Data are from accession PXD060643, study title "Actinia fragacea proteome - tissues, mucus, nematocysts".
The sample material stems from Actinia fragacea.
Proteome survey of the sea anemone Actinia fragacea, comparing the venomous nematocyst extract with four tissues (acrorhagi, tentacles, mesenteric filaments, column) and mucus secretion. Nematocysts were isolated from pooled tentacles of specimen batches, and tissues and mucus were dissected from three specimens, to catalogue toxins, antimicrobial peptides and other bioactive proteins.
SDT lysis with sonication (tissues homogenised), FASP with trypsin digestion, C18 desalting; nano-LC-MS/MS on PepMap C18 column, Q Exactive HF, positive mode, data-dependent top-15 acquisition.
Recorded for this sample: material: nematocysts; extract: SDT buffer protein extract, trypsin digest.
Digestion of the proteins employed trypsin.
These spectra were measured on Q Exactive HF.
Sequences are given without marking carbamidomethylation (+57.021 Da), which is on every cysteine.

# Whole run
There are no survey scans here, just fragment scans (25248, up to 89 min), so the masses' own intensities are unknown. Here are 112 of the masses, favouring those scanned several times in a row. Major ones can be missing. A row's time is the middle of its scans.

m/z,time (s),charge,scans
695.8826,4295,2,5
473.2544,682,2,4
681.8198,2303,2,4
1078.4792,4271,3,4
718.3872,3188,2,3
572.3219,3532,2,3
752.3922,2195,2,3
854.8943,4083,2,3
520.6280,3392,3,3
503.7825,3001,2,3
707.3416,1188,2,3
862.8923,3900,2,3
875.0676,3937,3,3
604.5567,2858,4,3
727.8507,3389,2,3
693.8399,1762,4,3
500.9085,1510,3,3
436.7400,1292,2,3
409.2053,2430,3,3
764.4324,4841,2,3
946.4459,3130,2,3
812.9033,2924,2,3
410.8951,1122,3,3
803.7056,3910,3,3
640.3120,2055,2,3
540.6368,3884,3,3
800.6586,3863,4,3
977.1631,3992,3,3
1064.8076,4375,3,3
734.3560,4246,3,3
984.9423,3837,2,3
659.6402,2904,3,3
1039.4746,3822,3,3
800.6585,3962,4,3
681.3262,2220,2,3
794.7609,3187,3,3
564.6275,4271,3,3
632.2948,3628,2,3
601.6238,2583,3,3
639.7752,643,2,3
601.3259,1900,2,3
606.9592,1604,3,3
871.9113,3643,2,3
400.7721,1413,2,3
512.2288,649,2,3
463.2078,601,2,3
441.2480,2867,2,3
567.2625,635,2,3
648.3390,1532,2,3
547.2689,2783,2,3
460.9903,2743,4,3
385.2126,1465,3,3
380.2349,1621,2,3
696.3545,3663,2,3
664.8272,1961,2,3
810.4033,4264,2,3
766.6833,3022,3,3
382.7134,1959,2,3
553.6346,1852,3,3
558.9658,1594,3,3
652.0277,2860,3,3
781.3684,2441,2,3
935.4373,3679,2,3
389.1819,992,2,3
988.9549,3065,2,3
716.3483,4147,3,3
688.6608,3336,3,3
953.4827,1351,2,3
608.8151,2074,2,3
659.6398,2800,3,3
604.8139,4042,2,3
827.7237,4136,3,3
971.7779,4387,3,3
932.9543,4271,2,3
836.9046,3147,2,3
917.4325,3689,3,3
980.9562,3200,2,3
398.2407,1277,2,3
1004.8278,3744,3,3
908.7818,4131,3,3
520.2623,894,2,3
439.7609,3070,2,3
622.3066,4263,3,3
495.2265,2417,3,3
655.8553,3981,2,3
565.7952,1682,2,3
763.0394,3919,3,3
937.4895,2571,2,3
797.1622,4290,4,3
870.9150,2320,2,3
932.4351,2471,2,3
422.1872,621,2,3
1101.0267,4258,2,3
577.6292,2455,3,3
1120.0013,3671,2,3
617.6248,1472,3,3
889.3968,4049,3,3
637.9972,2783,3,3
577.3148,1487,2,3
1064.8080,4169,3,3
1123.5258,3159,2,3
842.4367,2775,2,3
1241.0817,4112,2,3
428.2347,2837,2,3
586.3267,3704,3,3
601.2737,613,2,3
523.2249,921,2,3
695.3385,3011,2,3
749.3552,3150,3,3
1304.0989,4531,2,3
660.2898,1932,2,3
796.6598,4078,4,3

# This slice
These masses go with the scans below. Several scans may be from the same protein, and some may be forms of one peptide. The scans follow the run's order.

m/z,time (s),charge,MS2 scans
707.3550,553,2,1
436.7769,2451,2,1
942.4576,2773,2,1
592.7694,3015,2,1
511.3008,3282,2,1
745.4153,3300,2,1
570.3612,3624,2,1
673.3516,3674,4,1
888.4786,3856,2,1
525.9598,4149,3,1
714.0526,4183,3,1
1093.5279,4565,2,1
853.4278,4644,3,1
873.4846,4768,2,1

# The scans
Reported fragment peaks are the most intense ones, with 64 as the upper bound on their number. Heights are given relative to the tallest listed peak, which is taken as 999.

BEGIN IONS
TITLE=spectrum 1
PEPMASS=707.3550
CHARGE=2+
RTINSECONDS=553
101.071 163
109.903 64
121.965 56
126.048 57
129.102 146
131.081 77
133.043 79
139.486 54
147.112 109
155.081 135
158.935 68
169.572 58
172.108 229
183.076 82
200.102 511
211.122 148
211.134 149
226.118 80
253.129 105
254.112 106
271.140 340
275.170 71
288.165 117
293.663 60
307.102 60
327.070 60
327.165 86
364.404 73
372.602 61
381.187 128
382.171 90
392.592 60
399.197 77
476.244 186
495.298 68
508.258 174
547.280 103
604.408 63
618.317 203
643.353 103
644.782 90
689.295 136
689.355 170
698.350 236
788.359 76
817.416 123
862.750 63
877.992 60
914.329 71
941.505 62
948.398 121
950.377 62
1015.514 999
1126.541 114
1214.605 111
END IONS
Explained peaks: 101.071 = a1; 129.102 = y1-H2O; 147.112 = y1; 172.108 = a2; 183.076 = b2-NH3; 200.102 = b2; 226.118 = internal QP; 253.129 = b3-H2O; 254.112 = b3-NH3; 271.140 = b3; 327.165 = internal QPT; 381.187 = b4-H2O; 382.171 = b4-NH3; 399.197 = b4; 476.244 = y5; 508.258 = y11++; 547.280 = y6; 618.317 = y7; 689.355 = y8; 698.350 = p-H2O++; 817.416 = y9; 1015.514 = y11; 1126.541 = y12-NH3; 1214.605 = y13
Peptide call: QAAQPTQAAAGSNAK
Conf.: confident
Alternative assignments: none close

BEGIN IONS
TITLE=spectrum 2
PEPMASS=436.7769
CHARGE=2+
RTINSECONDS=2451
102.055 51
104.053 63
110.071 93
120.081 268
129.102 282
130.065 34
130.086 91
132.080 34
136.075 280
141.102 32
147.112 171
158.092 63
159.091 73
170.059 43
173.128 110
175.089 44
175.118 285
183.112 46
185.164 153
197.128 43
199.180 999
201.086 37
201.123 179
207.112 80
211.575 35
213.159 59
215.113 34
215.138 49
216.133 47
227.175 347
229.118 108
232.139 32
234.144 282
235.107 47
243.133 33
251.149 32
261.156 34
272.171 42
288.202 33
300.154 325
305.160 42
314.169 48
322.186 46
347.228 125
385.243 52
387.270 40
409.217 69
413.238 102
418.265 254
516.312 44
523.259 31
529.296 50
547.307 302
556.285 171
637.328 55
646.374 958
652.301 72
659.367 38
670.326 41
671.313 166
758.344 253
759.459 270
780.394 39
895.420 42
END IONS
Explained peaks: 102.055 = imm E; 129.102 = y1-H2O; 130.086 = y1-NH3; 147.112 = y1; 185.164 = internal LV-CO; 199.180 = a2; 201.086 = internal EA; 201.123 = y4-NH3++; 213.159 = internal LV; 216.133 = y2-H2O; 227.175 = b2; 229.118 = internal VE; 234.144 = y2; 300.154 = internal VEA; 314.169 = internal EAL; 347.228 = y3; 413.238 = internal LVEA; 418.265 = y4; 529.296 = y5-H2O; 547.307 = y5; 646.374 = y6; 759.459 = y7
Peptide call: LLVEALSK
Conf.: confident
Alternative assignments: none close

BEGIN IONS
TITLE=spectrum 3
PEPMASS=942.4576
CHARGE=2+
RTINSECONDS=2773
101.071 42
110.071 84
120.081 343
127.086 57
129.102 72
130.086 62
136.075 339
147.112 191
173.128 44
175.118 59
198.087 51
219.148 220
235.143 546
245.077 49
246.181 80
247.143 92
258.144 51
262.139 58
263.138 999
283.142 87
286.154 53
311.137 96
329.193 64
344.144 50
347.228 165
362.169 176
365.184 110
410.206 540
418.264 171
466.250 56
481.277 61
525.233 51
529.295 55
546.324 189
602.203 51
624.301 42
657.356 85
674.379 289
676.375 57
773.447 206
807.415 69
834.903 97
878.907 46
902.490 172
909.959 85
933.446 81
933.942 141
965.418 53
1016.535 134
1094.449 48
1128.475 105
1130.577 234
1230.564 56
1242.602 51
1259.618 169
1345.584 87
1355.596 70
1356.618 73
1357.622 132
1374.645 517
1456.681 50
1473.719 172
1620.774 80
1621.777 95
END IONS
Explained peaks: 101.071 = imm Q; 120.081 = imm F; 129.102 = y1-H2O; 130.086 = y1-NH3; 136.075 = imm Y; 147.112 = y1; 219.148 = internal FV-CO; 235.143 = a2; 245.077 = internal DE; 246.181 = y2; 247.143 = internal FV; 263.138 = b2; 283.142 = internal YF-CO; 311.137 = internal YF; 344.144 = internal VDE; 347.228 = y3; 362.169 = internal FVD; 410.206 = b3; 418.264 = y4; 525.233 = internal YFVD; 529.295 = y5-NH3; 546.324 = y5; 624.301 = b5; 657.356 = y6-NH3; 674.379 = y6; 773.447 = y7; 902.490 = y8; 933.446 = p-NH3++; 933.942 = p-NH3++ M+1; 1016.535 = y9; 1130.577 = y10; 1242.602 = y11-NH3; 1259.618 = y11; 1357.622 = y12-NH3; 1374.645 = y12; 1456.681 = y13-NH3; 1473.719 = y13; 1620.774 = y14; 1621.777 = y14 M+1
Peptide call: VYFVDENNEVQQATVK via the M+1 peak
Conf.: fairly confident
Alternative assignments: none close

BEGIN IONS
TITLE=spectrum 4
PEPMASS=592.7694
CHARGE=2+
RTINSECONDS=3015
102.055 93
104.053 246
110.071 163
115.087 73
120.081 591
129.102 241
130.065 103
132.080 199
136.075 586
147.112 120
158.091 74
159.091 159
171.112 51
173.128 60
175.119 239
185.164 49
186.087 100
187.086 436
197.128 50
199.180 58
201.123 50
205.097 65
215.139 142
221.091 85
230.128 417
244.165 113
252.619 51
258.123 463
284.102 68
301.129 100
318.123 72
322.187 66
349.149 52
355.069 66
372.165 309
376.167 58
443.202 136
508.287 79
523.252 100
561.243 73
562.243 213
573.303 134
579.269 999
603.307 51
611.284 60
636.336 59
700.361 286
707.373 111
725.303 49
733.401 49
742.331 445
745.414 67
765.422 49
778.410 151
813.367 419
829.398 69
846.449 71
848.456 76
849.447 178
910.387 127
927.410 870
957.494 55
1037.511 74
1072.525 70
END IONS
Explained peaks: 120.081 = imm F; 136.075 = imm Y; 158.091 = y1-NH3; 159.091 = imm W; 175.119 = y1; 186.087 = internal NA; 230.128 = a2; 258.123 = b2; 301.129 = internal WN; 318.123 = y2-NH3; 349.149 = internal NAY; 372.165 = b3; 443.202 = b4; 562.243 = y4-NH3; 579.269 = y4; 725.303 = y5-NH3; 742.331 = y5; 813.367 = y6; 910.387 = y7-NH3; 927.410 = y7
Peptide call: AWNAYPFCR
Conf.: confident
Alternative assignments: none close
Apparently also in the isolation window: FGMAAALSGTMK, 2+, precursor 592.79. Ions: 147.112 = y1; 205.097 = b2; 523.252 = y5; 636.336 = y6; 707.373 = y7; 778.410 = y8; 849.447 = y9; 1037.511 = y11

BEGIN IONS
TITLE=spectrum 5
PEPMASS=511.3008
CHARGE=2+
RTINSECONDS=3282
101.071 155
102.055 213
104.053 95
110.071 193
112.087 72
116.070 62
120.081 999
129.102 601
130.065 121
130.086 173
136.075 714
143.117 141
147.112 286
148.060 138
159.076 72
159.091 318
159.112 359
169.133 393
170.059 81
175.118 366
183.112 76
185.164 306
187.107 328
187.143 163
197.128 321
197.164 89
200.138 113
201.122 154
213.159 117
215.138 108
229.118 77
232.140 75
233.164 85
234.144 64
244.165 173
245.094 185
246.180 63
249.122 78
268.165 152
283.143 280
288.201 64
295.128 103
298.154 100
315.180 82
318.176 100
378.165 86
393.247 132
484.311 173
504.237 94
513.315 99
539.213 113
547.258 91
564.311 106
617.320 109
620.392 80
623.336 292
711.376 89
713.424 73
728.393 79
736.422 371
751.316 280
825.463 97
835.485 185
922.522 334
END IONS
Explained peaks: 102.055 = imm E; 120.081 = imm F; 129.102 = y1-H2O; 130.086 = y1-NH3; 147.112 = y1; 159.112 = a2; 187.107 = b2; 246.180 = y2; 268.165 = b3-H2O; 378.165 = internal TEF; 393.247 = y3; 623.336 = y5; 736.422 = y6; 835.485 = y7; 922.522 = y8
Peptide call: VSVLTEFVK
Conf.: confident
Alternative assignments: none close

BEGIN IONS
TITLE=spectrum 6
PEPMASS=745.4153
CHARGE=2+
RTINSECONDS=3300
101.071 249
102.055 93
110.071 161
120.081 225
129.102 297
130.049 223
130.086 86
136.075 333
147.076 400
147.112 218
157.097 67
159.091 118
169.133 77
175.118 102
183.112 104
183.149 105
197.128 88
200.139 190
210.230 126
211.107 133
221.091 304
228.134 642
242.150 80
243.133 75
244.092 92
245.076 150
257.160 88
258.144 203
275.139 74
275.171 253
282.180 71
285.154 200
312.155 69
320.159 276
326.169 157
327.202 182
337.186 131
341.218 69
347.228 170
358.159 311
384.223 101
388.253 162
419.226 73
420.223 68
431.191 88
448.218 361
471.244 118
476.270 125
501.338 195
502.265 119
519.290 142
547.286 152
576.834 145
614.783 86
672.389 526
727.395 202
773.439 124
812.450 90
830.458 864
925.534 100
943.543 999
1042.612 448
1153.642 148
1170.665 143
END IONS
Explained peaks: 101.071 = imm Q; 102.055 = imm E; 129.102 = y1-H2O; 130.086 = y1-NH3; 136.075 = imm Y; 147.112 = y1; 157.097 = internal GV; 169.133 = internal PV-CO; 197.128 = internal PV; 200.139 = internal VQ-CO; 221.091 = b2; 228.134 = internal VQ; 285.154 = internal GVQ; 320.159 = b3; 326.169 = internal PVE; 327.202 = internal VQV; 341.218 = internal QVL; 347.228 = y3; 384.223 = internal GVQV; 420.223 = a4; 431.191 = b4-NH3; 448.218 = b4; 476.270 = y4; 519.290 = a5; 547.286 = b5; 576.834 = y11-H2O++; 672.389 = y6; 773.439 = y7; 812.450 = y8-H2O; 830.458 = y8; 925.534 = y9-H2O; 943.543 = y9; 1042.612 = y10; 1153.642 = y11-NH3; 1170.665 = y11
Peptide call: YGVQVLGTPVESIK
Conf.: confident
Alternative assignments: none close

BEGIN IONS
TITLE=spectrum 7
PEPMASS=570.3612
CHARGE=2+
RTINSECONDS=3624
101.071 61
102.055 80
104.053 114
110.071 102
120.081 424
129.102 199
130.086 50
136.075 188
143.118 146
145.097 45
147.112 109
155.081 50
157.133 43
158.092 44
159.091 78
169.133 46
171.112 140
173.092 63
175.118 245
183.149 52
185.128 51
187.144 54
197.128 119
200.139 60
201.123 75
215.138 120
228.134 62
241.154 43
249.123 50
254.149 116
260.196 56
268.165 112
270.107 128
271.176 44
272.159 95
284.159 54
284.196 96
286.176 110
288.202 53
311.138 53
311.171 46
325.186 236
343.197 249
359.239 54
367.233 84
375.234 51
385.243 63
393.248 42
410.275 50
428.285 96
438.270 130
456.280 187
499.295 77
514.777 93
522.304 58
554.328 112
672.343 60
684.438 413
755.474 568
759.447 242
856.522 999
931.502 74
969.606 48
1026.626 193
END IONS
Explained peaks: 143.118 = a2; 145.097 = internal TA-CO; 155.081 = internal TA-H2O; 157.133 = internal AI-CO; 158.092 = y1-NH3; 169.133 = internal PV-CO; 171.112 = b2; 173.092 = internal TA; 175.118 = y1; 185.128 = internal AI; 187.144 = internal IT-CO; 197.128 = internal PV; 201.123 = internal SI; 215.138 = internal IT; 254.149 = internal GIT-H2O; 268.165 = internal ITA-H2O; 271.176 = y2-NH3; 272.159 = internal GIT; 284.159 = internal PVS; 284.196 = b3; 286.176 = internal ITA; 288.202 = y2; 343.197 = internal GITA; 367.233 = b4-H2O; 375.234 = y3; 385.243 = b4; 428.285 = a5; 438.270 = b5-H2O; 456.280 = b5; 554.328 = y5-NH3; 684.438 = y6; 755.474 = y7; 856.522 = y8; 969.606 = y9; 1026.626 = y10
Peptide call: LGITAIPVSIR
Conf.: confident
Alternative assignments: none close

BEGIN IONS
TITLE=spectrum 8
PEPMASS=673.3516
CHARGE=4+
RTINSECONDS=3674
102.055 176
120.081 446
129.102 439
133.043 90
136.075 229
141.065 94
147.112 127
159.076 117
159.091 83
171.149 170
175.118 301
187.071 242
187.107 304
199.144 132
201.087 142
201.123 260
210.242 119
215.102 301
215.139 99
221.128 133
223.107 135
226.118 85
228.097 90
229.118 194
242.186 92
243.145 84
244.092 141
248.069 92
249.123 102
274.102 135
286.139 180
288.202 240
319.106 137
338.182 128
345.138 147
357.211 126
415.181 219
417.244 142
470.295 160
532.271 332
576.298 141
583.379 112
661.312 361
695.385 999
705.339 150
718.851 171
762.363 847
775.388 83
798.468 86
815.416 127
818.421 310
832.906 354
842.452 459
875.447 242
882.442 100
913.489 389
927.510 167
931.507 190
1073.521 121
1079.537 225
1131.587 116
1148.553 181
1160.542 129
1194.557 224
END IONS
Explained peaks: 102.055 = imm E; 120.081 = imm F; 175.118 = y1; 242.186 = b2; 288.202 = y2; 345.138 = internal TNE; 357.211 = b3; 417.244 = y3; 470.295 = b4; 532.271 = y4; 583.379 = b5; 661.312 = y5; 718.851 = y12++; 762.363 = y6; 775.388 = y13++; 798.468 = b7; 832.906 = y14++; 875.447 = y7; 882.442 = y15++; 927.510 = b8; 1079.537 = y9; 1194.557 = y10
Peptide call: LKDIITNEVDLNKDGFLTEDEIR
Conf.: confident
Alternative assignments: none close
Apparently also in the isolation window: GESCAFPFIYR, 2+, precursor 673.81. Ions: 187.071 = b2; 274.102 = b3; 338.182 = y2; 695.385 = y5; 842.452 = y6; 913.489 = y7; 1073.521 = y8

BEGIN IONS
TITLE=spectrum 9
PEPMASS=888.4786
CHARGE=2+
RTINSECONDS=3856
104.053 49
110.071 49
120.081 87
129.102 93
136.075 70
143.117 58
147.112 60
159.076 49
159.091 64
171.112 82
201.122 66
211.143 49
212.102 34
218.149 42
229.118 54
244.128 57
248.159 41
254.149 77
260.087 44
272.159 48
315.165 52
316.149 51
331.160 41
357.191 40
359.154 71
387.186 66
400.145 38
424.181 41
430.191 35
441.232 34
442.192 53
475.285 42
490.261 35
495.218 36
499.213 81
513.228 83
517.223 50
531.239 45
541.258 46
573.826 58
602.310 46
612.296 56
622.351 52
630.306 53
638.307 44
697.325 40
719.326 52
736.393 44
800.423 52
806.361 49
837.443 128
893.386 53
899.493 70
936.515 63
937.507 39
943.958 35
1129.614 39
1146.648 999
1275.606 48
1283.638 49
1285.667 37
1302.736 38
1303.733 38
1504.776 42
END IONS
Explained peaks: 120.081 = imm F; 129.102 = y1-H2O; 147.112 = y1; 159.076 = b2; 201.122 = internal SI; 211.143 = internal PL; 229.118 = internal ID; 244.128 = internal SGV; 248.159 = y2; 254.149 = b3-H2O; 260.087 = internal DSG; 272.159 = b3; 315.165 = internal VTN; 316.149 = internal SID; 359.154 = internal DSGV; 387.186 = b4; 475.285 = y4; 513.228 = b6-H2O; 531.239 = b6; 573.826 = y10++; 602.310 = a7; 612.296 = b7-H2O; 622.351 = y5; 630.306 = b7; 736.393 = y6; 837.443 = y7; 936.515 = y8; 1129.614 = y10-NH3; 1146.648 = y10; 1302.736 = y12; 1303.733 = y12 M+1
Peptide call: ASIDSGVPLVTNFQVTK
Conf.: confident
Alternative assignments: none close

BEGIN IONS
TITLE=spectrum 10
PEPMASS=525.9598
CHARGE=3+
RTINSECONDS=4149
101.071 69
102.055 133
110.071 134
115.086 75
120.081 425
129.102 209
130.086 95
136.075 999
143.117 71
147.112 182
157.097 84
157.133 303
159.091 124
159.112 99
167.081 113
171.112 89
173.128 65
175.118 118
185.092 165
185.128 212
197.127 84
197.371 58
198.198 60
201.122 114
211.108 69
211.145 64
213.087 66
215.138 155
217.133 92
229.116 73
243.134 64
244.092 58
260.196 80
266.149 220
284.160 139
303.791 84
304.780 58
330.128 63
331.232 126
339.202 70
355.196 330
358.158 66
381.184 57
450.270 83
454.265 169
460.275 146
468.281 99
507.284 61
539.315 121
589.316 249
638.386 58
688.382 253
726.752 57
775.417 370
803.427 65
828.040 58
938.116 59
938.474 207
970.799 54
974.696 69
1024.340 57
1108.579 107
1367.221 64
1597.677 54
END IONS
Explained peaks: 102.055 = imm E; 129.102 = y1-H2O; 130.086 = y1-NH3; 136.075 = imm Y; 143.117 = internal VA-CO; 147.112 = y1; 157.097 = internal PS-CO; 157.133 = a2; 167.081 = internal PS-H2O; 171.112 = internal VA; 185.092 = internal PS; 185.128 = b2; 201.122 = internal VE-CO; 211.108 = internal VE-H2O; 229.116 = internal VE; 260.196 = y2; 266.149 = internal PSV-H2O; 284.160 = internal PSV; 330.128 = internal EEA; 331.232 = y3; 355.196 = internal APSV; 358.158 = internal VEE; 450.270 = b5-H2O; 454.265 = internal PSVAV; 460.275 = y4; 468.281 = b5; 539.315 = b6; 589.316 = y5; 638.386 = b7; 688.382 = y6; 775.417 = y7; 938.474 = y8; 1108.579 = y10
Peptide call: LAPSVAVYSVEEALK
Conf.: confident
Alternative assignments: none close

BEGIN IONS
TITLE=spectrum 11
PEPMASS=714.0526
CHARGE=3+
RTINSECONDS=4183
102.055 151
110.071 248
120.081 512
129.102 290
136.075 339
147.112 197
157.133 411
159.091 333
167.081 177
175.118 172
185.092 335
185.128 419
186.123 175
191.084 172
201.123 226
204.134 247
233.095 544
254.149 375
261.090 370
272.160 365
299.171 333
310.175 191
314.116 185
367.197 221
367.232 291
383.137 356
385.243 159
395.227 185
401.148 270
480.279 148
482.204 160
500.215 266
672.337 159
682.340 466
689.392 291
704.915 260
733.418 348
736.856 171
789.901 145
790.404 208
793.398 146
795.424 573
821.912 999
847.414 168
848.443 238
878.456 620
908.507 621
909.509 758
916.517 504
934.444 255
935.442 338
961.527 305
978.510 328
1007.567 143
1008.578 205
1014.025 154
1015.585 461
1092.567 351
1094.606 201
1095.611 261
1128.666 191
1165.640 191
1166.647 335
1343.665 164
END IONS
Explained peaks: 102.055 = imm E; 110.071 = imm H; 157.133 = a2; 175.118 = y1; 185.128 = b2; 186.123 = y3-H2O++; 254.149 = b3-H2O; 272.160 = b3; 367.232 = b4-H2O; 385.243 = b4; 672.337 = y13++; 733.418 = y7; 736.856 = y14++; 793.398 = y15++; 821.912 = y16++; 848.443 = y8; 878.456 = y17++; 961.527 = y9; 978.510 = y19++; 1014.025 = y20++; 1092.567 = y10; 1343.665 = y13
Peptide call: IASLIGLEGGHMIDSSLGTLR
Conf.: confident
Alternative assignments: none close

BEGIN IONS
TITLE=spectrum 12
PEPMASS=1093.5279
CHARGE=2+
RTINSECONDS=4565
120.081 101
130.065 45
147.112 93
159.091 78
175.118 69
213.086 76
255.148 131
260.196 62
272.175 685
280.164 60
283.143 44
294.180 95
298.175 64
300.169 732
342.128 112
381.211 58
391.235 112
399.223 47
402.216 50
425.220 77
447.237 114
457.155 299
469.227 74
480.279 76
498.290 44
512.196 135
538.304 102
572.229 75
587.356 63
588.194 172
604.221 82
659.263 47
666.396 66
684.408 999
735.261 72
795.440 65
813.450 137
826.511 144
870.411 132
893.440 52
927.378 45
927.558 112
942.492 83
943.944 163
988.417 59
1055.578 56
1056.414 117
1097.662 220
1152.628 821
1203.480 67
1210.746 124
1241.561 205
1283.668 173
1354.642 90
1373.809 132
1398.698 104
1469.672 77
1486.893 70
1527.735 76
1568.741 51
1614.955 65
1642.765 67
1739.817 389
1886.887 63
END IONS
Explained peaks: 120.081 = imm F; 147.112 = y1; 159.091 = imm W; 213.086 = internal PD; 260.196 = y2; 272.175 = a2; 294.180 = internal PPV; 300.169 = b2; 342.128 = internal PDE; 391.235 = y3; 425.220 = internal PPVM; 447.237 = b3; 457.155 = internal PDED; 469.227 = internal PLEE; 538.304 = internal PPVMI; 587.356 = y5; 588.194 = internal PDEDM; 684.408 = y6; 795.440 = y7-H2O; 813.450 = y7; 870.411 = y15++; 942.492 = y8; 943.944 = y16++; 1055.578 = y9; 1152.628 = y10; 1283.668 = y11; 1398.698 = y12; 1527.735 = y13; 1642.765 = y14; 1739.817 = y15; 1886.887 = y16
Peptide call: WLFPDEDMPLEEPPVMIK
Conf.: confident
Alternative assignments: none close
Apparently also in the isolation window: TPVTVTLYGPGLSPLTLVDLPGVHFANDNDR, 3+, precursor 1093.57. Ions: 175.118 = y1; 298.175 = b3; 399.223 = b4; 498.290 = b5; 988.417 = y8; 1241.561 = y11; 1354.642 = y12; 1469.672 = y13; 1568.741 = y14

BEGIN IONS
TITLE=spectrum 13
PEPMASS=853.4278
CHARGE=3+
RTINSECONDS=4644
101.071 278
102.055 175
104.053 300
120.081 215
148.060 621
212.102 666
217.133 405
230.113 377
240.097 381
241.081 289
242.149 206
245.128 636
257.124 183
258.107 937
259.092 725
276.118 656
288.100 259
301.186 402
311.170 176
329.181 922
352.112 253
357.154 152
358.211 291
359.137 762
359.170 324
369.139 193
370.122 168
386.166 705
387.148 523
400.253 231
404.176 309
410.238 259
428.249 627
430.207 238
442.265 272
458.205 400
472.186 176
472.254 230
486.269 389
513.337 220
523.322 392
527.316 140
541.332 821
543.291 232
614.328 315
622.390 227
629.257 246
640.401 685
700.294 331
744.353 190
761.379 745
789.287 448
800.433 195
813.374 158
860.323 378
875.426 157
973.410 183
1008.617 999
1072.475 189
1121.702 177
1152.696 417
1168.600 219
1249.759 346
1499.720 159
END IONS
Explained peaks: 101.071 = imm Q; 102.055 = imm E; 104.053 = imm M; 120.081 = imm F; 148.060 = y1; 212.102 = b3-H2O; 217.133 = internal PF-CO; 230.113 = b3; 242.149 = internal IQ; 245.128 = internal PF; 257.124 = internal QQ; 258.107 = y2-H2O; 259.092 = y2-NH3; 276.118 = y2; 301.186 = a4; 311.170 = b4-H2O; 329.181 = b4; 358.211 = internal PFI; 359.170 = internal NPF; 386.166 = y3-H2O; 387.148 = y3-NH3; 400.253 = a5; 404.176 = y3; 410.238 = b5-H2O; 428.249 = b5; 430.207 = internal ANPF; 472.186 = internal CPVD; 472.254 = internal VLVC; 486.269 = internal PFIQ; 513.337 = a6; 523.322 = b6-H2O; 541.332 = b6; 614.328 = internal PFIQQ; 622.390 = b7-H2O; 629.257 = internal PVDGME; 640.401 = b7; 744.353 = y6-NH3; 761.379 = y6; 800.433 = b8; 875.426 = y7; 1168.600 = b12; 1499.720 = b15
Peptide call: GTAVVLVCPVDGMEAIANPFIQQE
Conf.: confident
Alternative assignments: none close

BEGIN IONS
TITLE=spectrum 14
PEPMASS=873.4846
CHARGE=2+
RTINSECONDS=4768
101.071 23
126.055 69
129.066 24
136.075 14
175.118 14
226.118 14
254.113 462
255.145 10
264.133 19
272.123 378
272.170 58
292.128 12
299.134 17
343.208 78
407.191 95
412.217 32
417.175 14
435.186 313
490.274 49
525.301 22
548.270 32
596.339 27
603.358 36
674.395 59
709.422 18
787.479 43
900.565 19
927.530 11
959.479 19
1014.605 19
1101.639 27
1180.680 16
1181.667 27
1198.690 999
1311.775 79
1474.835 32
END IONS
Explained peaks: 101.071 = imm Q; 136.075 = imm Y; 175.118 = y1; 254.113 = b2-H2O; 255.145 = y2-NH3; 264.133 = internal QY-CO; 272.123 = b2; 272.170 = y2; 292.128 = internal QY; 299.134 = internal PSN; 343.208 = y3; 407.191 = a3; 412.217 = internal LPSN; 417.175 = b3-H2O; 435.186 = b3; 490.274 = y4; 525.301 = internal PSNLL; 548.270 = b4; 596.339 = internal PSNLLA; 603.358 = y5; 674.395 = y6; 787.479 = y7; 900.565 = y8; 959.479 = b8; 1014.605 = y9; 1101.639 = y10; 1180.680 = y11-H2O; 1181.667 = y11-NH3; 1198.690 = y11; 1311.775 = y12; 1474.835 = y13
Peptide call: [+42.0106]-TQYLPSNLLALFAPR
Conf.: confident
Alternative assignments: none close

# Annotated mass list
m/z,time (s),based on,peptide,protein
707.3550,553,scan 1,QAAQPTQAAAGSNAK,Tether containing UBX domain for GLUT4-like (A0A6P8IA33)
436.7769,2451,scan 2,LLVEALSK,Carbamoyl phosphate synthase arginine-specific large chain (A0A6P8H606)
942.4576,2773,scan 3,VYFVDENNEVQQATVK via the M+1 peak,NudC domain-containing protein 1 (A0A6P8I5Q9)
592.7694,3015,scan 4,AWNAYPFCR,Phosphatidylinositol transfer protein alpha isoform-like (A0A6P8HSI4)
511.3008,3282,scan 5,VSVLTEFVK,Tether containing UBX domain for GLUT4-like (A0A6P8IA33)
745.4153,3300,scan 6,YGVQVLGTPVESIK,Carbamoyl phosphate synthase arginine-specific large chain (A0A6P8H606)
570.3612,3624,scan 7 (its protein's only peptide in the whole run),LGITAIPVSIR,Glycine amidinotransferase (A0A6P8IS16) (rests on one peptide)
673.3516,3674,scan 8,LKDIITNEVDLNKDGFLTEDEIR,Reticulocalbin-2-like (A0A6P8HFX3)
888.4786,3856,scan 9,ASIDSGVPLVTNFQVTK,Carbamoyl phosphate synthase arginine-specific large chain (A0A6P8H606)
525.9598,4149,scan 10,LAPSVAVYSVEEALK,Carbamoyl phosphate synthase arginine-specific large chain (A0A6P8H606)
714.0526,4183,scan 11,IASLIGLEGGHMIDSSLGTLR,Dipeptidase (A0A6P8IF70)
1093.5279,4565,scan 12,WLFPDEDMPLEEPPVMIK,Reticulocalbin-2-like (A0A6P8HFX3)
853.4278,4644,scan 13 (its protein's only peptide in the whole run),GTAVVLVCPVDGMEAIANPFIQQE,U6 snRNA-associated Sm-like protein LSm7 (A0A6P8HMU2) (rests on one peptide)
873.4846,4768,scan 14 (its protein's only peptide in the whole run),[+42.0106]-TQYLPSNLLALFAPR,U1 small nuclear ribonucleoprotein 70 kDa (A0A6P8HML6) (rests on one peptide)

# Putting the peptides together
- Scans 1 and 5: 2 peptides of Tether containing UBX domain for GLUT4-like (LOC116299499, A0A6P8IA33, Actinia tenebrosa). These scans cover residues 388-396 and 506-520 of its 530 residues.
- Scans 2, 6, 9 and 10: 4 peptides of Carbamoyl phosphate synthase arginine-specific large chain (LOC116288266, A0A6P8H606, Actinia tenebrosa). These scans cover residues 22-35, 54-68 and 947-971 of its 991 residues.
- Scans 8 and 12: 2 peptides of Reticulocalbin-2-like (LOC116288785, A0A6P8HFX3, Actinia tenebrosa). These scans cover residues 146-168 and 317-334 of its 370 residues.